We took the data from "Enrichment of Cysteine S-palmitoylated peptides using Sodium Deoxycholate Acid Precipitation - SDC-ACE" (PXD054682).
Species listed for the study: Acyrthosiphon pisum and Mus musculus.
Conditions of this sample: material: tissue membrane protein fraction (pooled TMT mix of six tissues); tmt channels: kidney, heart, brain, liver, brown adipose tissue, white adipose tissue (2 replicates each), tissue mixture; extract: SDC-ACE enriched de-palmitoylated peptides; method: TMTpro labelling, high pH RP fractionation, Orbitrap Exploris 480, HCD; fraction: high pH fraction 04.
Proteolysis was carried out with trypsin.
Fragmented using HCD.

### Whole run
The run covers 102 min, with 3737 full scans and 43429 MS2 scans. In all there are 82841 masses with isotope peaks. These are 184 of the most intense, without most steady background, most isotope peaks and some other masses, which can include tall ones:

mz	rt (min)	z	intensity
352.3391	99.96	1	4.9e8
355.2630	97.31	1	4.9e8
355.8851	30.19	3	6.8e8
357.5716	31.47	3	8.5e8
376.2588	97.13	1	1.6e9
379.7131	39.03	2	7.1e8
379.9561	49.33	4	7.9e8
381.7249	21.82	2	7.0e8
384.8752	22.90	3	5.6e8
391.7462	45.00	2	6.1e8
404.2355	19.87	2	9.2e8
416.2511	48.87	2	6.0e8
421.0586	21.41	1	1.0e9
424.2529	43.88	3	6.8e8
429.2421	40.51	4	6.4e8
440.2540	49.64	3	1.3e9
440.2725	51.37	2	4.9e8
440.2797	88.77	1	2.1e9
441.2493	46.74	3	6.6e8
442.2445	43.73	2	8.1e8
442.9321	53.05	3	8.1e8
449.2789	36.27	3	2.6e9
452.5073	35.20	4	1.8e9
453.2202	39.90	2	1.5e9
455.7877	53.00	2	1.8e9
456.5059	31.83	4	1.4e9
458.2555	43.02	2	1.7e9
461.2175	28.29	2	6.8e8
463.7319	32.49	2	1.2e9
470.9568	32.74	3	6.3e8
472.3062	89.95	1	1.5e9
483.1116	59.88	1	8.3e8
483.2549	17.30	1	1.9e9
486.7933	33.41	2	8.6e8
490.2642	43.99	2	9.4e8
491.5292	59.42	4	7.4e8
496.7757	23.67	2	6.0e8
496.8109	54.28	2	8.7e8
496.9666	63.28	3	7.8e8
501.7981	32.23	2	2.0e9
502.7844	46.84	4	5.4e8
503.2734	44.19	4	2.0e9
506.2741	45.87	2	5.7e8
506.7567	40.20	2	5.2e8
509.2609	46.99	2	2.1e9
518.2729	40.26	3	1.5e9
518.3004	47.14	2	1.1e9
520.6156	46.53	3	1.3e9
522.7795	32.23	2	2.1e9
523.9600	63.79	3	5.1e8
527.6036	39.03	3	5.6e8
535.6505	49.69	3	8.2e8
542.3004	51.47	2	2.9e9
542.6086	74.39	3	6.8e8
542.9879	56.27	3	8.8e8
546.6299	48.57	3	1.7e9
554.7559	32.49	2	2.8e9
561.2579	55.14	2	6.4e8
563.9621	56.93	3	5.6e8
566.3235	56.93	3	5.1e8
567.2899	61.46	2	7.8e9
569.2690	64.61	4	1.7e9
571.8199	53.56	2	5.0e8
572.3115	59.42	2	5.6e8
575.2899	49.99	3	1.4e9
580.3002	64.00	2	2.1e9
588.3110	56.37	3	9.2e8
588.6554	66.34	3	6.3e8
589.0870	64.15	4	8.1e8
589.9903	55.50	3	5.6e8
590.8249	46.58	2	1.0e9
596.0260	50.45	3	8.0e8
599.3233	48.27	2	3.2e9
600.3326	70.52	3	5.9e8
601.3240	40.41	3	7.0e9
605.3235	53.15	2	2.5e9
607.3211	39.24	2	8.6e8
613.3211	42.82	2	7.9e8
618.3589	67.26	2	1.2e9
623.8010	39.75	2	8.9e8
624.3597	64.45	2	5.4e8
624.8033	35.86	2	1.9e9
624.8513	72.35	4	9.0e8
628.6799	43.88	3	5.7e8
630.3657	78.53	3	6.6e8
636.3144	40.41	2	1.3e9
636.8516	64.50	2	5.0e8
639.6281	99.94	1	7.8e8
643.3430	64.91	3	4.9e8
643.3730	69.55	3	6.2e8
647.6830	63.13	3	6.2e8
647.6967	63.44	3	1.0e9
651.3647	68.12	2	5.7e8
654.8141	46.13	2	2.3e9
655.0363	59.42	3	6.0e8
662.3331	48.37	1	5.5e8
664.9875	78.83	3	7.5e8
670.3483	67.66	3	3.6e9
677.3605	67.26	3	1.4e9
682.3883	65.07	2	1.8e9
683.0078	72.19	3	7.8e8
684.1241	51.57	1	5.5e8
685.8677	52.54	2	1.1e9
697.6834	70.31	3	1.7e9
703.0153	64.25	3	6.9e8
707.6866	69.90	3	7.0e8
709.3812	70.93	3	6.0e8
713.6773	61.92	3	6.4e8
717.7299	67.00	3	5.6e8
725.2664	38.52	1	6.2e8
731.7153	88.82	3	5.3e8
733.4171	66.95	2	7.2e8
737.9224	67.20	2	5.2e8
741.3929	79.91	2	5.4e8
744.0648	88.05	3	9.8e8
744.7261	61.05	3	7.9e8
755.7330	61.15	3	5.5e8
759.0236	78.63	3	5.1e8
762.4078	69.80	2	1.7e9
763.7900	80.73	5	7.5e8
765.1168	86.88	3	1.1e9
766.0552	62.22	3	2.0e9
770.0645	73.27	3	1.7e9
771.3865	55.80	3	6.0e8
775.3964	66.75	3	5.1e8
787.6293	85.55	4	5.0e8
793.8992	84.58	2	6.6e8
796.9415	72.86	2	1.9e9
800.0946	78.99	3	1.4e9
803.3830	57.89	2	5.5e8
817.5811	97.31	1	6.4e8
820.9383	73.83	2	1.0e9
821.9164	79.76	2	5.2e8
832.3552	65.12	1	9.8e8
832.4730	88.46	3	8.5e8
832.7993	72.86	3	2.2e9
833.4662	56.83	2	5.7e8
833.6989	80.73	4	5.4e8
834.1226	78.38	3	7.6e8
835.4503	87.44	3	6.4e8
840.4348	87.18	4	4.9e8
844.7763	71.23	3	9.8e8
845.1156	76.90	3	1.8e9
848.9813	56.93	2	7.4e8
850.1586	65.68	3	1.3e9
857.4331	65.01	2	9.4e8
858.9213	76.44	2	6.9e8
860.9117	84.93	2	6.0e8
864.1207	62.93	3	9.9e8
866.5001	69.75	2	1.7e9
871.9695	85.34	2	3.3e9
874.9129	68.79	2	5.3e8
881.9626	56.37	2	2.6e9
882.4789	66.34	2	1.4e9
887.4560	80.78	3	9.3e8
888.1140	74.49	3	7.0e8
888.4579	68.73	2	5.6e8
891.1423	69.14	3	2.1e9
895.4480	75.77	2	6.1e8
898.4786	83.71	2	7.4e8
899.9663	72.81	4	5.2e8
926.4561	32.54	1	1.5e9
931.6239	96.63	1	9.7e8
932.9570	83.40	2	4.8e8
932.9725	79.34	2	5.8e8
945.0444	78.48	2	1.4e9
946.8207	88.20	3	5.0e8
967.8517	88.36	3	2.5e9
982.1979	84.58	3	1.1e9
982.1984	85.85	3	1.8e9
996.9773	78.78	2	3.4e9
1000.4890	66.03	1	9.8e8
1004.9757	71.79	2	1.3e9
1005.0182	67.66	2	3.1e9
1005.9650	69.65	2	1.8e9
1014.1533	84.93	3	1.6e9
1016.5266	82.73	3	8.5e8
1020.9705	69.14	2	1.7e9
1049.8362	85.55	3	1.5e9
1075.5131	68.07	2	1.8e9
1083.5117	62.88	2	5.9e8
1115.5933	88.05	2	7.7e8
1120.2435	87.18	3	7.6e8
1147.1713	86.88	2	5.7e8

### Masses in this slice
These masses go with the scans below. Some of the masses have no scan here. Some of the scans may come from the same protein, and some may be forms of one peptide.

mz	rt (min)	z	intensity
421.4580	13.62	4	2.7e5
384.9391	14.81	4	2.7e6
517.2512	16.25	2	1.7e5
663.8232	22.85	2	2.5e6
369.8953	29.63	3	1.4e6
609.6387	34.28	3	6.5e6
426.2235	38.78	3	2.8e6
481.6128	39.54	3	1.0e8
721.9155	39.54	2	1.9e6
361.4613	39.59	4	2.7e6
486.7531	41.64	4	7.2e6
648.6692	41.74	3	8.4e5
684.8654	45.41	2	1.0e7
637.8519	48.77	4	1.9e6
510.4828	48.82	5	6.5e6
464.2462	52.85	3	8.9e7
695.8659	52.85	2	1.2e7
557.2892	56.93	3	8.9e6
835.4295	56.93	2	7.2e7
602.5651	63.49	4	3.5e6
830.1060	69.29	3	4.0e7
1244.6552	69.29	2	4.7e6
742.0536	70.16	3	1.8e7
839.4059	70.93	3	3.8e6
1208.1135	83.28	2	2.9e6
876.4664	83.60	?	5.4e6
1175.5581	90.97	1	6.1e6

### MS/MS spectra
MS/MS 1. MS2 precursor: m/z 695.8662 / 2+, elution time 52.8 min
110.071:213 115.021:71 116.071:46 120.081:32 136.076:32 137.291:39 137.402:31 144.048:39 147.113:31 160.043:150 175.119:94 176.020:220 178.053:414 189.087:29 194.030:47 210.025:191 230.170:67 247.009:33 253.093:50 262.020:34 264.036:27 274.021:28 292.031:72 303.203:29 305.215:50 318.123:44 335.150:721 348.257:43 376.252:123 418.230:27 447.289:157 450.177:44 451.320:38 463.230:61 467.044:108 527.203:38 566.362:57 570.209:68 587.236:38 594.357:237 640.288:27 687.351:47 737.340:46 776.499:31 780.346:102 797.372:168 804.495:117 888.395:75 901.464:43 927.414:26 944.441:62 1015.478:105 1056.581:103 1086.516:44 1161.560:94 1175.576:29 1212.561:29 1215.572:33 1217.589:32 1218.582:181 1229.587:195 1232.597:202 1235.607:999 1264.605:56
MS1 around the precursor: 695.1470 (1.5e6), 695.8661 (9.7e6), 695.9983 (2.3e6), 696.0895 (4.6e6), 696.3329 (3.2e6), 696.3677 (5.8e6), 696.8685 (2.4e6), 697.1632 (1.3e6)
Rank 1: [TMTpro]-AAFPLHDC[Carbamidomethyl]R - 0.99
Protein: Anoctamin-6 (Ano6, Q6P9J9)
Peaks accounted for:
335.150  y2
594.357  b3
110.071  Imm-H
797.372  y6
447.289  b2
376.252  b1
804.495  b5
1015.478  y8
1056.581  b7
780.346  y6-NH3
175.119  y1
570.209  y4-NH3
944.441  y7
463.230  internal-PLHD
566.362  a3
305.215  tag ion
687.351  prec-NH3++
318.123  y2-NH3
450.177  y3
348.257  a1
587.236  y4
120.081  Imm-F
776.499  a5
927.414  y7-NH3

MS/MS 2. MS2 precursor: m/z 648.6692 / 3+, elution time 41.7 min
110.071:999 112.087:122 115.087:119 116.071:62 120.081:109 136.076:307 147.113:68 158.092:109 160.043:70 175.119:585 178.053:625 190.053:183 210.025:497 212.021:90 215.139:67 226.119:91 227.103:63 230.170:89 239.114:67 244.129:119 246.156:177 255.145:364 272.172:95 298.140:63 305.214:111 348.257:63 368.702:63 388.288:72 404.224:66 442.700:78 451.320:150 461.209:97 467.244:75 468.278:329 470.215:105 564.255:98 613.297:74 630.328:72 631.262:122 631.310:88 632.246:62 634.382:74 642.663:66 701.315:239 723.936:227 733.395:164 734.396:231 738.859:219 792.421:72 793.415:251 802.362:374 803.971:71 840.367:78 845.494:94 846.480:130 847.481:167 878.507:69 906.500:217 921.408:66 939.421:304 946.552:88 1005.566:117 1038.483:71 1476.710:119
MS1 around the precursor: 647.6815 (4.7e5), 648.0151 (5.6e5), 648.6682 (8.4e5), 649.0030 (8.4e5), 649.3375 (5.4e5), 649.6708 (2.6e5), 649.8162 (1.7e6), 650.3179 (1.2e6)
Rank 1: [TMTpro]-YPNGGLVHTHC[Carbamidomethyl]AASR - 0.99
Protein: Transforming growth factor-beta receptor-associated protein 1 (Tgfbrap1, Q3UR70)
Peaks accounted for:
110.071  Imm-H
175.119  y1
802.362  y7
468.278  b1
136.076  Imm-Y
939.421  y8
793.415  b5
701.315  y6
738.859  y14++
906.500  b6
112.087  Imm-R-NH3
1476.710  y14
1005.566  b7
305.214  tag ion
158.092  y1-NH3
470.215  y8++
564.255  y5
461.209  y8-H2O++
1038.483  y9
878.507  a6
239.114  internal-HT
642.663  prec-H2O+++
404.224  y4
921.408  y8-H2O

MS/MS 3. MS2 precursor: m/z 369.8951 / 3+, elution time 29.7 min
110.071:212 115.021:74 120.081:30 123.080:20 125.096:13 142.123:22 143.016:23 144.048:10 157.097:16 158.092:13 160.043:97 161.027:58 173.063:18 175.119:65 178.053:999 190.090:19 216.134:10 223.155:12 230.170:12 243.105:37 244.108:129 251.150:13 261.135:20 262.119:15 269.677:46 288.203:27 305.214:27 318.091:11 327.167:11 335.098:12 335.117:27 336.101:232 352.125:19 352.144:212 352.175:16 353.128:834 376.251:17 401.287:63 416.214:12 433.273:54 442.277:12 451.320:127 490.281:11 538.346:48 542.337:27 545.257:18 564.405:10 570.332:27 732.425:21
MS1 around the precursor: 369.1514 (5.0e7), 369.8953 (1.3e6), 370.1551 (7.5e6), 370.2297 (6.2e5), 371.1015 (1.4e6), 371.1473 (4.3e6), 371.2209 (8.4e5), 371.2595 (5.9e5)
Rank 1: [TMTpro]-AGHHLLR - 0.99
Protein: Klotho (Kl, O35082)
Peaks accounted for:
110.071  Imm-H
175.119  y1
401.287  y3
433.273  b2
538.346  y4
269.677  y4++
305.214  tag ion
542.337  a3
570.332  b3
288.203  y2
732.425  y6
376.251  b1
158.092  y1-NH3

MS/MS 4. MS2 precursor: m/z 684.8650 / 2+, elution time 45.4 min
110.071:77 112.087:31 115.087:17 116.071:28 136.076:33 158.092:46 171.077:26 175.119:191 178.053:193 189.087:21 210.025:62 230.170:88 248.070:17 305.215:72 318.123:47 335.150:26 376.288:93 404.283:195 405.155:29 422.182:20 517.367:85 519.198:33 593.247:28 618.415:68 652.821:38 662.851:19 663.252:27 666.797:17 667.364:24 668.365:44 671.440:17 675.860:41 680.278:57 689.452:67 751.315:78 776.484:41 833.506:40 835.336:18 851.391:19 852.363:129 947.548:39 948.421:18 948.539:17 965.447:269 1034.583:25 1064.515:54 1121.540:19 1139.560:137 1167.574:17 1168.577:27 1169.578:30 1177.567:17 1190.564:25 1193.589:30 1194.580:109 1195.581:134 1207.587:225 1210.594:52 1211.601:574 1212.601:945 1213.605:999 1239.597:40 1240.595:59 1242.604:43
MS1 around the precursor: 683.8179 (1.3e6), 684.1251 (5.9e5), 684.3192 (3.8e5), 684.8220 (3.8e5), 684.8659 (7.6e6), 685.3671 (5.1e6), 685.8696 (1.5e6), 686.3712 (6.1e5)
Rank 1: [TMTpro]-VLTASGNSC[Carbamidomethyl]R - 0.99
Protein: THO complex subunit 6 homolog (Thoc6, Q5U4D9)
Peaks accounted for:
965.447  y9
404.283  b1
175.119  y1
852.363  y8
376.288  a1
517.367  b2
751.315  y7
305.215  tag ion
618.415  b3
689.452  b4
680.278  y6
318.123  y2-NH3
158.092  y1-NH3
675.860  prec-H2O++
776.484  b5
833.506  b6
947.548  b7
519.198  y4-NH3
112.087  Imm-R-NH3
405.155  y3-NH3
593.247  y5
663.252  y6-NH3
335.150  y2
1034.583  b8
422.182  y3
835.336  y8-NH3
948.421  y9-NH3
671.440  b4-H2O

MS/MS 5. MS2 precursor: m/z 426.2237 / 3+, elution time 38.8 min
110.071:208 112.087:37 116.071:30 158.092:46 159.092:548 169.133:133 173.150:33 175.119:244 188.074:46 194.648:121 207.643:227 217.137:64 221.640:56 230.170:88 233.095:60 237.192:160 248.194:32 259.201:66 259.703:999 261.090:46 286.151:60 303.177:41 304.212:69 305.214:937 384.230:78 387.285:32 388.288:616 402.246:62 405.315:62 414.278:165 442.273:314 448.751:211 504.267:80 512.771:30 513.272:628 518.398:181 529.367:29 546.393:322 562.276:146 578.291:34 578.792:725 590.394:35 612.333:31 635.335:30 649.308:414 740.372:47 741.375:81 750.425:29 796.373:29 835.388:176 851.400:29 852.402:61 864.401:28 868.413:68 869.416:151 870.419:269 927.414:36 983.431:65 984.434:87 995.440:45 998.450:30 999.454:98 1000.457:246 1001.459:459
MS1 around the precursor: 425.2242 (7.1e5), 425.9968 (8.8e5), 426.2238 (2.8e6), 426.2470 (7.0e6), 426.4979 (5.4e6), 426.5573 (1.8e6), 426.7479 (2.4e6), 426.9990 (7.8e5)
Rank 1: [TMTpro]-HWSC[Carbamidomethyl]VQR - 0.99
Protein: Histone deacetylase 5 (Hdac5, Q9Z2V6)
Peaks accounted for:
305.214  tag ion
159.092  Imm-W
649.308  y5
442.273  b1
175.119  y1
110.071  Imm-H
835.388  y6
414.278  a1
562.276  y4
402.246  y3
286.151  y2-NH3
221.640  b1++
158.092  y1-NH3
303.177  y2
112.087  Imm-R-NH3

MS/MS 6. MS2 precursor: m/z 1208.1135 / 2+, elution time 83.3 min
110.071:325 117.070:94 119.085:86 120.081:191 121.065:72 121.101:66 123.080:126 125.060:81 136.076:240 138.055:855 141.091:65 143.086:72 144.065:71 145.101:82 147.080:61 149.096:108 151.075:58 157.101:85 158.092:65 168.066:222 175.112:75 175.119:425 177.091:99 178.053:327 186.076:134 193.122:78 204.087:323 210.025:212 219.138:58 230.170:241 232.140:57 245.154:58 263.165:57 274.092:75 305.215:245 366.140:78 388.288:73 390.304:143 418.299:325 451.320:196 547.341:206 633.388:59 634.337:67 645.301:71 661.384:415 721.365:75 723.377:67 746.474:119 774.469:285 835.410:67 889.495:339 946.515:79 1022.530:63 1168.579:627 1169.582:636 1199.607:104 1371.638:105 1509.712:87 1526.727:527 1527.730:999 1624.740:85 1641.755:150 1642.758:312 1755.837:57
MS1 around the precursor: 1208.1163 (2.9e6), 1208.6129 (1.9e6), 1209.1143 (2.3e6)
Rank 1: [TMTpro]-LENIN[Deamidated]GVSDGYLNSLC[Carbamidomethyl]SVR - 0.99
Protein: Desmoplakin (Dsp, E9Q557)
Peaks accounted for:
1169.582  y10 M+1
1168.579  y10
1526.727  y14
175.119  y1
661.384  b3
889.495  b5
418.299  b1
774.469  b4
305.215  tag ion
136.076  Imm-Y
547.341  b2
1641.755  y15
390.304  a1
746.474  a4
1199.607  prec-NH3++
1509.712  y14-NH3
1624.740  y15-NH3
946.515  b6
721.365  y6
835.410  y7
634.337  y5
158.092  y1-NH3
633.388  a3

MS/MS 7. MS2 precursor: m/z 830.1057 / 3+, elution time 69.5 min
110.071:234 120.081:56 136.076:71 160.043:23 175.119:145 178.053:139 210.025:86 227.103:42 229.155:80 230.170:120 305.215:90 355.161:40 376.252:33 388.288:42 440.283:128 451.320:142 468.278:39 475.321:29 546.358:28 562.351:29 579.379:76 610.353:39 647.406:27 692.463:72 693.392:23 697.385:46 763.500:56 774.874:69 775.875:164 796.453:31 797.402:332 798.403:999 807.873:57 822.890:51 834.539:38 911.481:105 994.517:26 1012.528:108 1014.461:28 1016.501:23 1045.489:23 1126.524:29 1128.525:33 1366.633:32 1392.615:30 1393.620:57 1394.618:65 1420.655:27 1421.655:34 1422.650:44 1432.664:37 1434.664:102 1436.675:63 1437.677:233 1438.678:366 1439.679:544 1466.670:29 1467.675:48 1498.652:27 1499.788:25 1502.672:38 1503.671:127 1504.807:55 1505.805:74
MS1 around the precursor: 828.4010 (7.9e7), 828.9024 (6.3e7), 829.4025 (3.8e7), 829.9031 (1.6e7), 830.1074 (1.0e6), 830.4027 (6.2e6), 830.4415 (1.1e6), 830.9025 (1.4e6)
Rank 1: [TMTpro]-SAFSVDTPEQC[Carbamidomethyl]QAALQK[TMTpro] - 0.90
Protein: Gem-associated protein 5 (Gemin5, Q8BX17)
Peaks accounted for:
451.320  y1
1012.528  b7
911.481  b6
305.215  tag ion
579.379  y2
692.463  y3
120.081  Imm-F
763.500  y4
697.385  b4
610.353  b3
834.539  y5
796.453  b5
562.351  y2-NH3
994.517  b7-H2O

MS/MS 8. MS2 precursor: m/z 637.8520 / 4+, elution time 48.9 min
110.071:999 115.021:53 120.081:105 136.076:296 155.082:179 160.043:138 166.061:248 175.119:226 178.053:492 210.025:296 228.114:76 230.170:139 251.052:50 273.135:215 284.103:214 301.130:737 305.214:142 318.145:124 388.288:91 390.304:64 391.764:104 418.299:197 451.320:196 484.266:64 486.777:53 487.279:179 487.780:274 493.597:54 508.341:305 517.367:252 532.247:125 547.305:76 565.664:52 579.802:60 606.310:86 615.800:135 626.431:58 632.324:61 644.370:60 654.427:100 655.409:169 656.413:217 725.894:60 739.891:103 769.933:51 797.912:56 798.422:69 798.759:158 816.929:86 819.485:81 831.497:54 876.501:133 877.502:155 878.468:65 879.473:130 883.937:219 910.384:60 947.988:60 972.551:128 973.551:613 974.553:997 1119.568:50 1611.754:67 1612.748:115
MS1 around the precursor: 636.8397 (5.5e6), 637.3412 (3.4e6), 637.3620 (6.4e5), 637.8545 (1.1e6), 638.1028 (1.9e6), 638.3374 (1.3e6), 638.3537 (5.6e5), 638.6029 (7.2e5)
Rank 1: IVHK[TMTpro]GDEC[Carbamidomethyl]ILK[TMTpro]DNNER - 0.65 or something unlisted - 0.35
Protein: Desmoplakin (Dsp, E9Q557), if the peptide is right
Peaks accounted for:
110.071  Imm-H
175.119  y1
883.937  y12++
305.214  tag ion
532.247  y4
391.764  b4++
644.370  y8-H2O++
797.912  y10++

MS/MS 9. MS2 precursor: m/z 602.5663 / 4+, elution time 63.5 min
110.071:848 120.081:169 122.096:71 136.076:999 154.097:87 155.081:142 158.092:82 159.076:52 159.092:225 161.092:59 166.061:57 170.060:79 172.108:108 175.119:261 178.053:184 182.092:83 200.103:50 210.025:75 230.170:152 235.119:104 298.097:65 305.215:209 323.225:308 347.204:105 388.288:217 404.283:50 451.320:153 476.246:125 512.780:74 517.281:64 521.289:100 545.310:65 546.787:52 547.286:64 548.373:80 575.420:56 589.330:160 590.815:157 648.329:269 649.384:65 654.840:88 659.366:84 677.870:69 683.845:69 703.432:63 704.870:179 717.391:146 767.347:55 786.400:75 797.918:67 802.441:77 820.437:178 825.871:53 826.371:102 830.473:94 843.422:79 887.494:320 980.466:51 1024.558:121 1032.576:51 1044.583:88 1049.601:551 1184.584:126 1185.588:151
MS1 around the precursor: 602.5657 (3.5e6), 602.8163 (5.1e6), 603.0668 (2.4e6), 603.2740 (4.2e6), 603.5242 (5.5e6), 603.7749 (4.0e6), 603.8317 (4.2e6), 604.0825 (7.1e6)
Rank 1: [TMTpro]-QAYESNLIC[Carbamidomethyl]HGLQLEATR - 0.99
Protein: Anoctamin-6 (Ano6, Q6P9J9)
Peaks accounted for:
136.076  Imm-Y
110.071  Imm-H
887.494  y8
175.119  y1
305.215  tag ion
589.330  y5
1185.588  y10 M+1
717.391  y6
1184.584  y10
476.246  y4
1024.558  y9
347.204  y3
830.473  y7
158.092  y1-NH3
512.780  y9++
980.466  b6-NH3

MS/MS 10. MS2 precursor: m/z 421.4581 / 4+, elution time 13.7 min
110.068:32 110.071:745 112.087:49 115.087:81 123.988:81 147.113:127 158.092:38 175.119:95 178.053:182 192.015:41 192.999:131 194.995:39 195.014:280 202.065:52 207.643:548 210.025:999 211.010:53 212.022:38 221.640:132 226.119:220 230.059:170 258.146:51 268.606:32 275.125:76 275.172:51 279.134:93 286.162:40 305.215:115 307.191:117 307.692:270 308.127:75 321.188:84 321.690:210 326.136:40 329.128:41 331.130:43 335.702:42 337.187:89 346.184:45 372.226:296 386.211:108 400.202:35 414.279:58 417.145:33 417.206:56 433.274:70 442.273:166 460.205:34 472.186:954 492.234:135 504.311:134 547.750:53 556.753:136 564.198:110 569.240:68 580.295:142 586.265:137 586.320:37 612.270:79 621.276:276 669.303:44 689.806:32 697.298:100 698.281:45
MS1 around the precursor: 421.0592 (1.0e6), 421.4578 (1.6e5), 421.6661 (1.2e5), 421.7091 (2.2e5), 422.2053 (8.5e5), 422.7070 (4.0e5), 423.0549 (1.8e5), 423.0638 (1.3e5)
Rank 1: [TMTpro]-HEEC[Carbamidomethyl]SRPHNGR - 0.99
Protein: THO complex subunit 6 homolog (Thoc6, Q5U4D9)
Peaks accounted for:
110.071  Imm-H
621.276  y10++
442.273  b1
580.295  y5
556.753  y9++
492.234  y8++
221.640  b1++
305.215  tag ion
175.119  y1
612.270  y10-H2O++
414.279  a1
417.206  prec-NH3++++
547.750  y9-H2O++
112.087  Imm-R-NH3
346.184  y3
286.162  b2++
158.092  y1-NH3

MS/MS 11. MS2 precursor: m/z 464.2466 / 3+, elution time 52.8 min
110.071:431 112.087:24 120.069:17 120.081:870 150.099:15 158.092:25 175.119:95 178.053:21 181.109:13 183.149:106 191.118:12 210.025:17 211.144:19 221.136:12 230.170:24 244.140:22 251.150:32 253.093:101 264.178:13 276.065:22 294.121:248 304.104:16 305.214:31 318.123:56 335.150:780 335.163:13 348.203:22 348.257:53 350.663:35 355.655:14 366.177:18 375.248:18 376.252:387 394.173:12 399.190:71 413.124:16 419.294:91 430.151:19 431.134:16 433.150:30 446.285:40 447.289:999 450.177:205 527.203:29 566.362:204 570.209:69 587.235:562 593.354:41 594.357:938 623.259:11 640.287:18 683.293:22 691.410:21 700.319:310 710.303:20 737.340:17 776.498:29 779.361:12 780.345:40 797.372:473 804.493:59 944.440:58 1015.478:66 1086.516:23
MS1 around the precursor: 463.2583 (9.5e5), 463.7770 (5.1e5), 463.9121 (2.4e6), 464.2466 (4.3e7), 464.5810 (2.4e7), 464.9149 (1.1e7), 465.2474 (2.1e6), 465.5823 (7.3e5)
Same neutral mass as scan 1, at another charge and at about the same time. Recurring here: scan 1's b5, y1, y2, y3, y4, y6, y7 and y8.
Rank 1: [TMTpro]-AAFPLHDC[Carbamidomethyl]R - 0.99
Protein: Anoctamin-6 (Ano6, Q6P9J9)
Peaks accounted for:
447.289  b2
594.357  b3
120.081  Imm-F
335.150  y2
587.235  y4
797.372  y6
110.071  Imm-H
376.252  b1
700.319  y5
294.121  y4++
450.177  y3
566.362  a3
183.149  internal-PL-CO
253.093  internal-HD
175.119  y1
419.294  a2
399.190  y6++
570.209  y4-NH3
1015.478  y8
804.493  b5
944.440  y7
318.123  y2-NH3
348.257  a1
780.345  y6-NH3
350.663  y5++
251.150  internal-LH
305.214  tag ion
433.150  y3-NH3
776.498  a5
158.092  y1-NH3
112.087  Imm-R-NH3
348.203  internal-PLH
276.065  internal-DC[Carbamidomethyl]
683.293  y5-NH3
691.410  b4
211.144  internal-PL
366.177  internal-LHD
413.124  internal-HDC[Carbamidomethyl]
779.361  y6-H2O
623.259  internal-PLHDC[Carbamidomethyl]

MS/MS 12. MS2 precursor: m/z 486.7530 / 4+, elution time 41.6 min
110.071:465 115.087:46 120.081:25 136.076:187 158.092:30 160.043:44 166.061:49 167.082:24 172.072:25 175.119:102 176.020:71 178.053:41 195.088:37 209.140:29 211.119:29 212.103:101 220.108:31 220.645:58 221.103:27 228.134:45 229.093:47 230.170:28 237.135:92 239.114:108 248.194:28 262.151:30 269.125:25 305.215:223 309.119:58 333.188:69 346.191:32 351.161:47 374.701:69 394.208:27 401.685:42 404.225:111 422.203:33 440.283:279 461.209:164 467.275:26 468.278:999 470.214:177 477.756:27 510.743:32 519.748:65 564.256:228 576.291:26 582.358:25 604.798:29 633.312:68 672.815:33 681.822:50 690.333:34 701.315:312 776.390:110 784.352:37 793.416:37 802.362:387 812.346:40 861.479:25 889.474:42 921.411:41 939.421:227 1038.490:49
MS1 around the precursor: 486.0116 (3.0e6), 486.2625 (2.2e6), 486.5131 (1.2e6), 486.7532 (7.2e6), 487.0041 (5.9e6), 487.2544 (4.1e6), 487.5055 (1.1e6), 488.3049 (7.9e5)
The same neutral mass as scan 2, at another charge and at about the same time. The peaks in common include scan 2's y1, y4, y5, y6, y7, y8, y8++ and y9.
Rank 1: [TMTpro]-YPNGGLVHTHC[Carbamidomethyl]AASR - 0.99
Protein: Transforming growth factor-beta receptor-associated protein 1 (Tgfbrap1, Q3UR70)
Peaks accounted for:
468.278  b1
110.071  Imm-H
802.362  y7
701.315  y6
440.283  a1
564.256  y5
939.421  y8
305.215  tag ion
136.076  Imm-Y
470.214  y8++
461.209  y8-H2O++
404.225  y4
776.390  b5-NH3
239.114  internal-HT
175.119  y1
212.103  internal-PN
237.135  internal-VH
333.188  y3
633.312  y12++
519.748  y9++
681.822  y13-NH3++
1038.490  y9
229.093  internal-NGG
351.161  y6++
228.134  internal-GGL
401.685  y7++
889.474  b6-NH3
921.411  y8-H2O
784.352  y7-H2O
793.416  b5
690.333  y13++
510.743  y9-H2O++
158.092  y1-NH3
262.151  y2
209.140  internal-VH-CO
211.119  internal-HT-CO
604.798  y11++
221.103  internal-HT-H2O
576.291  y10++
269.125  internal-PNG
172.072  internal-NG

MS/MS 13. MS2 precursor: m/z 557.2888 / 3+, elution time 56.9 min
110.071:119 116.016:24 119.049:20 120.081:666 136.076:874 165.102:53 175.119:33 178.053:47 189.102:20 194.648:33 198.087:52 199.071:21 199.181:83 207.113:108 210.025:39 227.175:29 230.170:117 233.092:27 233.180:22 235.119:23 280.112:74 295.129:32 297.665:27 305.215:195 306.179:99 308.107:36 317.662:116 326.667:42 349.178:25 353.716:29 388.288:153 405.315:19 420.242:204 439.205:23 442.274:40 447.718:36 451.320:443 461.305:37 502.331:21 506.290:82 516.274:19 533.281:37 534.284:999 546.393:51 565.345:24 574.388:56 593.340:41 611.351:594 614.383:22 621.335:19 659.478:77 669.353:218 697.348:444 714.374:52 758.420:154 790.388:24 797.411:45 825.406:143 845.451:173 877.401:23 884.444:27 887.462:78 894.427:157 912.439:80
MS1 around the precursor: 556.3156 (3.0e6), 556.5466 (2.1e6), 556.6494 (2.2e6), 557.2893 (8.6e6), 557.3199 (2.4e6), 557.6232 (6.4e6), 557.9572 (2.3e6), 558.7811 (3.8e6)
Rank 1: [TMTpro]-DNYQSFC[Carbamidomethyl]K[TMTpro] - 0.99
Protein: Desmoplakin (Dsp, E9Q557)
Peaks accounted for:
534.284  b2
136.076  Imm-Y
120.081  Imm-F
611.351  y2
697.348  b3
451.320  y1
669.353  a3
420.242  b1
305.215  tag ion
845.451  y4
894.427  b5-H2O
758.420  y3
825.406  b4
306.179  y2++
506.290  a2
912.439  b5
280.112  internal-FC[Carbamidomethyl]-CO
797.411  a4
593.340  y2-H2O
308.107  internal-FC[Carbamidomethyl]
297.665  y2-NH3++
884.444  a5
516.274  b2-H2O

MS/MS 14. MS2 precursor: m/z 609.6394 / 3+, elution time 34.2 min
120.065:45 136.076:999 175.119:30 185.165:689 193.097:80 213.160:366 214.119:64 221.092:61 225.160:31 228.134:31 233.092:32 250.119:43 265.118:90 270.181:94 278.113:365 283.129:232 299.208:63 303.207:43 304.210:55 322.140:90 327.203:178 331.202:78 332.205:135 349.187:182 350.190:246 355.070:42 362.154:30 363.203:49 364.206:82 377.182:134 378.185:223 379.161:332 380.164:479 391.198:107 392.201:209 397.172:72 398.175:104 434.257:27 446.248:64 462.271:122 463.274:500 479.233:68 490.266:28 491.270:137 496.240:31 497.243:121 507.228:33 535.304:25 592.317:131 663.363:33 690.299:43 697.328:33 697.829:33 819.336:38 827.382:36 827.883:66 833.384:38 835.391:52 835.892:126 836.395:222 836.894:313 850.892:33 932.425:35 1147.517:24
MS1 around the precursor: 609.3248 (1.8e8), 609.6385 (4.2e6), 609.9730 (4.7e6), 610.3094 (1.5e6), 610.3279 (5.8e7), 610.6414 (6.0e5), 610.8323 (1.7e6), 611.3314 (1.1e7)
Rank 1: [TMTpro]-ETQSQLESERC[Carbamidomethyl]R - 0.90
Protein: Desmoplakin (Dsp, E9Q557)
Peaks accounted for:
690.299  y5-NH3
819.336  y6-NH3
932.425  y7-NH3
697.328  y11++
697.829  y11++ M+1
663.363  b3
175.119  y1
434.257  b1
535.304  b2
1147.517  y9-NH3

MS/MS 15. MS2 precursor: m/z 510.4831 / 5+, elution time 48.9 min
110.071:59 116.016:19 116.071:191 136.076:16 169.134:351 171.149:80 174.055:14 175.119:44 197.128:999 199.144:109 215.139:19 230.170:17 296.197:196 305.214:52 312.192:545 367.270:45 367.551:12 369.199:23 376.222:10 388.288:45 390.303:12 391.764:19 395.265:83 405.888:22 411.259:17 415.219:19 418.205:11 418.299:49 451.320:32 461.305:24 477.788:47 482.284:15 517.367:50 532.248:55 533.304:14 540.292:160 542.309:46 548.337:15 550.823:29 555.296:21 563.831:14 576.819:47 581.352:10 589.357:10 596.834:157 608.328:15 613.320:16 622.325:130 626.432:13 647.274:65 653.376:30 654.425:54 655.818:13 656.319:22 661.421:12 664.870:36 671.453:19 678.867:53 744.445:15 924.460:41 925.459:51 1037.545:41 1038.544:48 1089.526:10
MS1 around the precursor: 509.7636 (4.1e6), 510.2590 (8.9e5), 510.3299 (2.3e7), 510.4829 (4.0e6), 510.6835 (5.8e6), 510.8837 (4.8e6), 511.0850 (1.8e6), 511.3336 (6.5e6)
Rank 1: IVHK[TMTpro]GDEC[Carbamidomethyl]ILK[TMTpro]DNNER - 0.99
Protein: Desmoplakin (Dsp, E9Q557)
Peaks accounted for:
540.292  y6++
596.834  y7++
622.325  b8++
647.274  y5
110.071  Imm-H
532.248  y4
678.867  b9++
305.214  tag ion
477.788  b6++
542.309  b7++
175.119  y1
653.376  y8++
391.764  b4++
415.219  b8+++
613.320  b8-H2O++
533.304  b7-H2O++
661.421  internal-LK[TMTpro]D
418.205  y3

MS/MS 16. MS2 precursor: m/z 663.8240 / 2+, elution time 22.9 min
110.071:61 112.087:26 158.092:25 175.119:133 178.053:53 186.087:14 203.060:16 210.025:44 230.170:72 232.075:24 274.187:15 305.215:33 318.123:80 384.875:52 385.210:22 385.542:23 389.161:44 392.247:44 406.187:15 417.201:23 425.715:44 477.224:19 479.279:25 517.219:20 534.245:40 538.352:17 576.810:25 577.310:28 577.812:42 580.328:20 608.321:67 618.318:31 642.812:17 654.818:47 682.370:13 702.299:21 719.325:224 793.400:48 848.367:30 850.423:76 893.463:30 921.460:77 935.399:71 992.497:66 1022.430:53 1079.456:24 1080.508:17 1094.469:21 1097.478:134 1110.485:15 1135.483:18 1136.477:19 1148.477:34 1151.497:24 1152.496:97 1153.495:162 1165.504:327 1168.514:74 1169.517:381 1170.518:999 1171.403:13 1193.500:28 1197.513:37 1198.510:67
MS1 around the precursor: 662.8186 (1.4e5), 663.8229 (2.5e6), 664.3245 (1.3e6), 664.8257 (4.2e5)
Rank 1: [TMTpro]-SSEGQGAAC[Carbamidomethyl]R - 0.99
Protein: Transforming growth factor-beta receptor-associated protein 1 (Tgfbrap1, Q3UR70)
Peaks accounted for:
719.325  y7
175.119  y1
318.123  y2-NH3
921.460  b7
850.423  b6
935.399  y9
608.321  b3
992.497  b8
793.400  b5
654.818  prec-H2O++
389.161  y3-NH3
392.247  b1
534.245  y5
305.215  tag ion
848.367  y8
893.463  a7
112.087  Imm-R-NH3
479.279  b2
158.092  y1-NH3
702.299  y7-NH3
517.219  y5-NH3
580.328  a3
477.224  y4
406.187  y3

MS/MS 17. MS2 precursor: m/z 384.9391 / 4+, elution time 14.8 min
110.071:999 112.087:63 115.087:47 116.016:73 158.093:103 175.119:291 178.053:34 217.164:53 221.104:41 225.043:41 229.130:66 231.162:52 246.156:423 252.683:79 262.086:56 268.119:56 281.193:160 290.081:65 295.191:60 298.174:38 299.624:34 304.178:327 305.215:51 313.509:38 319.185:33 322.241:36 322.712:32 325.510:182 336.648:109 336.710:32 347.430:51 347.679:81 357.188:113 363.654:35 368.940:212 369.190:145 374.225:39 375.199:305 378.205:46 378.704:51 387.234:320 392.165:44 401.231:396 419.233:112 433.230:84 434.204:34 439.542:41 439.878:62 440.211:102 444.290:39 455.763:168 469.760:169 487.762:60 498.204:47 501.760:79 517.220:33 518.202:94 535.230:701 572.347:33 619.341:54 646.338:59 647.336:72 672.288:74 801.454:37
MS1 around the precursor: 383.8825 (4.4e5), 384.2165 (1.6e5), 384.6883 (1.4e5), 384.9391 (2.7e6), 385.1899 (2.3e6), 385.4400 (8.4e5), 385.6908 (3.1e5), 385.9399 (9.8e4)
Rank 1: [TMTpro]-RQM[Oxidation]EHC[Carbamidomethyl]EAR - 0.99
Protein: Desmoplakin (Dsp, E9Q557)
Peaks accounted for:
110.071  Imm-H
535.230  y4
246.156  y2
375.199  y3
175.119  y1
368.940  prec-CH4SO++++
369.190  prec-CH4SO++++ M+1
357.188  y3-H2O
336.648  y5++
158.093  y1-NH3
518.202  y4-NH3
433.230  b4++
501.760  b5++
672.288  y5
229.130  y2-NH3
290.081  internal-C[Carbamidomethyl]E
112.087  Imm-R-NH3
295.191  b2++
262.086  internal-C[Carbamidomethyl]E-CO
268.119  y4++
231.162  b1++
305.215  tag ion
392.165  y6-H2O++
801.454  b4-CH4SO
517.220  y4-H2O
572.347  b2-NH3

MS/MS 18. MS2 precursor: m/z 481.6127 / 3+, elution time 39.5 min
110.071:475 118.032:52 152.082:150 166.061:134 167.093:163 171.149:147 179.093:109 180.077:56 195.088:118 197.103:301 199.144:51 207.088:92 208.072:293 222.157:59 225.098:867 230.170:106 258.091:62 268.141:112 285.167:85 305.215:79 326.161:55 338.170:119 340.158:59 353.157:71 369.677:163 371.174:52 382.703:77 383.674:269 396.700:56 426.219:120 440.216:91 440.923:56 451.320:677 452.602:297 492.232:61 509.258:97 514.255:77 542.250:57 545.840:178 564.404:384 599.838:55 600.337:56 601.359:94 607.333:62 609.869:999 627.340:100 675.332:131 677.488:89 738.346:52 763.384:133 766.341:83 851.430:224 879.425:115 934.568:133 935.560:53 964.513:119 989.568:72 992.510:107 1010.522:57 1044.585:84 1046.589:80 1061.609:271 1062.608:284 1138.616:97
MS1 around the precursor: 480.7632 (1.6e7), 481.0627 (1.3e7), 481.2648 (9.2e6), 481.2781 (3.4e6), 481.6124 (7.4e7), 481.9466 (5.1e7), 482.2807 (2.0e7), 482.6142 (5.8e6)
Rank 1: [TMTpro]-GDEC[Carbamidomethyl]ILK[TMTpro] - 0.85 or something unlisted - 0.15
Protein: Desmoplakin (Dsp, E9Q557)
Peaks accounted for:
451.320  y1
564.404  y2
851.430  a5
964.513  a6
879.425  b5
992.510  b6
677.488  y3
766.341  b4
305.215  tag ion
738.346  a4

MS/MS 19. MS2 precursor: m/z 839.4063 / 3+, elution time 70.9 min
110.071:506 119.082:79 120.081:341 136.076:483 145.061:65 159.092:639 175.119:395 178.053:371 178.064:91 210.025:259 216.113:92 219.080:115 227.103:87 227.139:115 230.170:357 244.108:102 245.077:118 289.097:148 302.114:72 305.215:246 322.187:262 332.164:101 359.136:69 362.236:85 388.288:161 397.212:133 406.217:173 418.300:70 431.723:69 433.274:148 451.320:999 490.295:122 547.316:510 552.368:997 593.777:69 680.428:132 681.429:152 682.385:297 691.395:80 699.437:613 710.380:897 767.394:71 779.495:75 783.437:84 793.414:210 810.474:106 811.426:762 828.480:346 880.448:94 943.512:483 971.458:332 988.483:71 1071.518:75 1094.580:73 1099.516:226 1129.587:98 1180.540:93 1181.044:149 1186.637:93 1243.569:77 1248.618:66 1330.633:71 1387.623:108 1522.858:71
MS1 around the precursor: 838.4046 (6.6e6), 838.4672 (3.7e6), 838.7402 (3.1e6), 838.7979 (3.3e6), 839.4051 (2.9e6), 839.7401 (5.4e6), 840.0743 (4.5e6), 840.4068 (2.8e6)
Rank 1: [TMTpro]-GAGGYTC[Carbamidomethyl]QSGSGWDEFTK[TMTpro] - 0.99
Protein: Desmoplakin (Dsp, E9Q557)
Peaks accounted for:
451.320  y1
552.368  y2
710.380  b5
811.426  b6
159.092  Imm-W
699.437  y3
547.316  b4
943.512  y5
136.076  Imm-Y
828.480  y4
120.081  Imm-F
971.458  b7
682.385  a5
305.215  tag ion
1099.516  b8
793.414  b6-H2O
681.429  y3-H2O
289.097  internal-C[Carbamidomethyl]Q
433.274  b2
490.295  b3
245.077  internal-DE
1387.623  b12
810.474  y4-H2O
244.108  internal-GW
1129.587  y6
216.113  internal-GW-CO
362.236  b1
783.437  a6
1243.569  b10
1071.518  a8
302.114  internal-WD
359.136  internal-GWD
145.061  internal-SG

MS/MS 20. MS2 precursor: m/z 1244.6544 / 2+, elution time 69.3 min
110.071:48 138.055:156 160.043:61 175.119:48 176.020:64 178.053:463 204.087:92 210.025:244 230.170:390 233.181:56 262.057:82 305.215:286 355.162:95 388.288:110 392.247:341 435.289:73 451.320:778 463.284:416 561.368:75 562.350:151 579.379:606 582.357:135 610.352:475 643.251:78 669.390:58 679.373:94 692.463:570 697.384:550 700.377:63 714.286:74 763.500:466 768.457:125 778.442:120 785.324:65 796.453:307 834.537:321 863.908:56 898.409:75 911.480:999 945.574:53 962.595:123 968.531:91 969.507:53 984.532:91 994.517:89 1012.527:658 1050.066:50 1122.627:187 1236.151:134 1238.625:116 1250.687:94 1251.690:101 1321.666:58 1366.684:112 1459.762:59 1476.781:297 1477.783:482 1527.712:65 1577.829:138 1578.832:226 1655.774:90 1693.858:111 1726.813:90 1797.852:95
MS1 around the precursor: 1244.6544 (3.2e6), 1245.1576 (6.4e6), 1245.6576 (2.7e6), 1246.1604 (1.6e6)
Same neutral mass as scan 7, at another charge and at about the same time. The peaks in common include scan 7's b5, b6, b7, y1, y2, y3, y4 and y5.
Rank 1: [TMTpro]-SAFSVDTPEQC[Carbamidomethyl]QAALQK[TMTpro] - 0.99
Protein: Gem-associated protein 5 (Gemin5, Q8BX17)
Peaks accounted for:
911.480  b6
451.320  y1
1012.527  b7
579.379  y2
692.463  y3
697.384  b4
1477.783  y10 M+1
610.352  b3
763.500  y4
463.284  b2
392.247  b1
834.537  y5
796.453  b5
1476.781  y10
305.215  tag ion
1578.832  y11 M+1
1122.627  y7
562.350  y2-NH3
1577.829  y11
582.357  a3
1236.151  prec-NH3++
768.457  a5
962.595  y6
778.442  b5-H2O
1238.625  b9
1366.684  b10
1251.690  y8 M+1
355.162  internal-PEQ
679.373  b4-H2O
1250.687  y8
984.532  a7
994.517  b7-H2O
643.251  internal-PEQC[Carbamidomethyl]Q
561.368  y2-H2O
714.286  internal-PEQC[Carbamidomethyl]QA
435.289  a2
1459.762  y10-NH3
669.390  a4
945.574  y6-NH3

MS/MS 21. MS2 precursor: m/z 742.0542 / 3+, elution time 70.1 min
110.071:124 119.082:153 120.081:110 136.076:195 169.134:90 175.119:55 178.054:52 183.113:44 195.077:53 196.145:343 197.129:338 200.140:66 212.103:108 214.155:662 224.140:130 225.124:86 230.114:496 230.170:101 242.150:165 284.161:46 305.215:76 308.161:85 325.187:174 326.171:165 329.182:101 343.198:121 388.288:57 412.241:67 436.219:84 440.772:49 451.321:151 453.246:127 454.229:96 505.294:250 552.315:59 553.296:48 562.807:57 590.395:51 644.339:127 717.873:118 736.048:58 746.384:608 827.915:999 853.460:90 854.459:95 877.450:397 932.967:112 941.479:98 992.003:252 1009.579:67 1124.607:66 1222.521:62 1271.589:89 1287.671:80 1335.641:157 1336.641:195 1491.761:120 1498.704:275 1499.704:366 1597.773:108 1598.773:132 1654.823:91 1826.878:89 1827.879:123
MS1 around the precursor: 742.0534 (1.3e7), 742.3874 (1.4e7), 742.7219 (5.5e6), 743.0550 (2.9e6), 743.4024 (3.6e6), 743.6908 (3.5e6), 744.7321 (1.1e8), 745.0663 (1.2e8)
Rank 1: QITQVYGFYDEC[Carbamidomethyl]LRK[TMTpro] - 0.99
Protein: Serine/threonine-protein phosphatase 2A catalytic subunit alpha isoform (Ppp2ca, P63330) (or a close relative)
Peaks accounted for:
827.915  y10++
214.155  a2
746.384  y9++
230.114  internal-TQ
877.450  y11++
992.003  y13++
505.294  y5++
136.076  Imm-Y
325.187  b3-H2O
242.150  b2
326.171  b3-NH3
451.321  y1
224.140  b2-H2O
453.246  b4-H2O
644.339  y7++
343.198  b3
1491.761  y9
717.873  y8++
932.967  y12-NH3++
120.081  Imm-F
212.103  internal-TQ-H2O
329.182  internal-TQV
941.479  y12++
454.229  b4-NH3
1654.823  y10
225.124  b2-NH3
1287.671  y7
305.215  tag ion
1009.579  y5
1124.607  y6
552.315  b5-H2O
736.048  prec-H2O+++
562.807  y6++
590.395  y2-NH3
440.772  y4++
553.296  b5-NH3

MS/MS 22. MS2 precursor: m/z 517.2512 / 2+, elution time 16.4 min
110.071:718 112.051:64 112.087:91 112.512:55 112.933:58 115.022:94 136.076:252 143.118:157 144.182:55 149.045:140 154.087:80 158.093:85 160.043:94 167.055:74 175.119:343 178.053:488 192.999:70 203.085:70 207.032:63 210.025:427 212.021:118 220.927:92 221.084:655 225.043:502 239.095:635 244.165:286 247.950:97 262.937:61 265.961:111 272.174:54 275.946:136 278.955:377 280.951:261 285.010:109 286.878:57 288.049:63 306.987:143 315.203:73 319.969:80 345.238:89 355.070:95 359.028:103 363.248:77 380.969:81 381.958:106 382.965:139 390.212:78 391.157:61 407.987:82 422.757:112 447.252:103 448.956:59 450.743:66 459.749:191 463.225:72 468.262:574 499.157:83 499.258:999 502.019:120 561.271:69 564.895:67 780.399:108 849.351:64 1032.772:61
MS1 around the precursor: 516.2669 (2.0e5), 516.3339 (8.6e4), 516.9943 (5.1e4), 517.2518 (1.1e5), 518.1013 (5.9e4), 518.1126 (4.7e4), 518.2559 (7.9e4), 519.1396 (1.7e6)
Rank 1: no peptide assigned

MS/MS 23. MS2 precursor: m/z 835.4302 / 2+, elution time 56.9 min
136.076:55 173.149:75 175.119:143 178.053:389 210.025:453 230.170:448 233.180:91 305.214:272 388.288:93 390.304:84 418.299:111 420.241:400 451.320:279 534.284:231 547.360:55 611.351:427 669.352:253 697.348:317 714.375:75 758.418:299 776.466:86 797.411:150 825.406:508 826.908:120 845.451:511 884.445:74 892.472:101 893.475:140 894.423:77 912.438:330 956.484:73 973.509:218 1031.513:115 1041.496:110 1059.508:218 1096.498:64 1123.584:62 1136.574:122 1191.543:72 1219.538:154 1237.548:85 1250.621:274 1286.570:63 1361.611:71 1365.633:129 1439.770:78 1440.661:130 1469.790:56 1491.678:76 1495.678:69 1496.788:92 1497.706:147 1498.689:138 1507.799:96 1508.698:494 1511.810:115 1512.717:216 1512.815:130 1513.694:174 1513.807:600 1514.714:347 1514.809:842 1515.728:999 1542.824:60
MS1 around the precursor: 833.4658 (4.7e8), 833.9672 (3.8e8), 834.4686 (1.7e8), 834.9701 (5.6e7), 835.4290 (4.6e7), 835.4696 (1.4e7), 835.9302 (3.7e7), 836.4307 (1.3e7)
The same neutral mass as scan 13, in a different charge state and at about the same time. Shared peaks include scan 13's b2, b3, b4, b5, y1, y2, y3 and y4.
Rank 1: [TMTpro]-DNYQSFC[Carbamidomethyl]K[TMTpro] - 0.99
Protein: Desmoplakin (Dsp, E9Q557)
Peaks accounted for:
845.451  y4
825.406  b4
611.351  y2
420.241  b1
912.438  b5
697.348  b3
758.418  y3
451.320  y1
1250.621  y7
305.214  tag ion
669.352  a3
534.284  b2
973.509  y5
1059.508  b6
1219.538  b7
797.411  a4
1136.574  y6
826.908  prec-NH3++
1031.513  a6
1041.496  b6-H2O
894.423  b5-H2O
884.445  a5
956.484  y5-NH3
1191.543  a7
136.076  Imm-Y

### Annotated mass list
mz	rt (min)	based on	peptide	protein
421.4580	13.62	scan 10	[TMTpro]-HEEC[Carbamidomethyl]SRPHNGR	Thoc6
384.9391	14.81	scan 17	[TMTpro]-RQM[Oxidation]EHC[Carbamidomethyl]EAR	Dsp
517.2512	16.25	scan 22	no label	-
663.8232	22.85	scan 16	[TMTpro]-SSEGQGAAC[Carbamidomethyl]R	Tgfbrap1
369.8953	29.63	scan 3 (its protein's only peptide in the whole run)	[TMTpro]-AGHHLLR	Kl (rests on one peptide)
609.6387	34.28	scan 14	[TMTpro]-ETQSQLESERC[Carbamidomethyl]R	Dsp
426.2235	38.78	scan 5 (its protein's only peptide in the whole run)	[TMTpro]-HWSC[Carbamidomethyl]VQR	Hdac5 (rests on one peptide)
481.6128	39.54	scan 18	[TMTpro]-GDEC[Carbamidomethyl]ILK[TMTpro]	Dsp
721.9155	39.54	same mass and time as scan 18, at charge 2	[TMTpro]-GDEC[Carbamidomethyl]ILK[TMTpro]	Dsp
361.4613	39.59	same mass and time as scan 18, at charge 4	[TMTpro]-GDEC[Carbamidomethyl]ILK[TMTpro]	Dsp
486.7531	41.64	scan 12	[TMTpro]-YPNGGLVHTHC[Carbamidomethyl]AASR	Tgfbrap1
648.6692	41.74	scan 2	[TMTpro]-YPNGGLVHTHC[Carbamidomethyl]AASR	Tgfbrap1
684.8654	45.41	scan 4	[TMTpro]-VLTASGNSC[Carbamidomethyl]R	Thoc6
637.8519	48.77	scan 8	IVHK[TMTpro]GDEC[Carbamidomethyl]ILK[TMTpro]DNNER (uncertain)	Dsp, if the peptide is right
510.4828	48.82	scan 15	IVHK[TMTpro]GDEC[Carbamidomethyl]ILK[TMTpro]DNNER	Dsp
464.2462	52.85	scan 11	[TMTpro]-AAFPLHDC[Carbamidomethyl]R	Ano6
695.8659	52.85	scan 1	[TMTpro]-AAFPLHDC[Carbamidomethyl]R	Ano6
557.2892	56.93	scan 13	[TMTpro]-DNYQSFC[Carbamidomethyl]K[TMTpro]	Dsp
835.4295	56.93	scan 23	[TMTpro]-DNYQSFC[Carbamidomethyl]K[TMTpro]	Dsp
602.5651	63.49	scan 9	[TMTpro]-QAYESNLIC[Carbamidomethyl]HGLQLEATR	Ano6
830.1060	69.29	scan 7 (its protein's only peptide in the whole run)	[TMTpro]-SAFSVDTPEQC[Carbamidomethyl]QAALQK[TMTpro]	Gemin5 (rests on one peptide)
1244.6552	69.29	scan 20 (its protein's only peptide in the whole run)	[TMTpro]-SAFSVDTPEQC[Carbamidomethyl]QAALQK[TMTpro]	Gemin5 (rests on one peptide)
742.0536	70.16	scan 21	QITQVYGFYDEC[Carbamidomethyl]LRK[TMTpro]	Ppp2ca (or a close relative)
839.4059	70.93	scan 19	[TMTpro]-GAGGYTC[Carbamidomethyl]QSGSGWDEFTK[TMTpro]	Dsp
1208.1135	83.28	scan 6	[TMTpro]-LENIN[Deamidated]GVSDGYLNSLC[Carbamidomethyl]SVR	Dsp
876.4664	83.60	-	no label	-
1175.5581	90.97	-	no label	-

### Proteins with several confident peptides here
- Scans 1, 9 and 11: 2 peptides of Anoctamin-6 (Ano6, Q6P9J9). These scans cover residues 99-116 and 244-252 of its 911 residues.
- Scans 2, 12 and 16: 2 peptides of Transforming growth factor-beta receptor-associated protein 1 (Tgfbrap1, Q3UR70). These scans cover residues 703-712 and 833-847 of its 860 residues.
- Scans 4 and 10: 2 peptides of THO complex subunit 6 homolog (Thoc6, Q5U4D9). These scans cover residues 211-221 and 316-325 of its 341 residues.
- Scans 6, 13, 14, 15, 17, 18, 19 and 23: 7 peptides of Desmoplakin (Dsp, E9Q557). These scans cover residues 180-197, 487-502, 689-697, 765-783, 905-912 and 1935-1946 of its 2883 residues. Scan 8 may belong here too.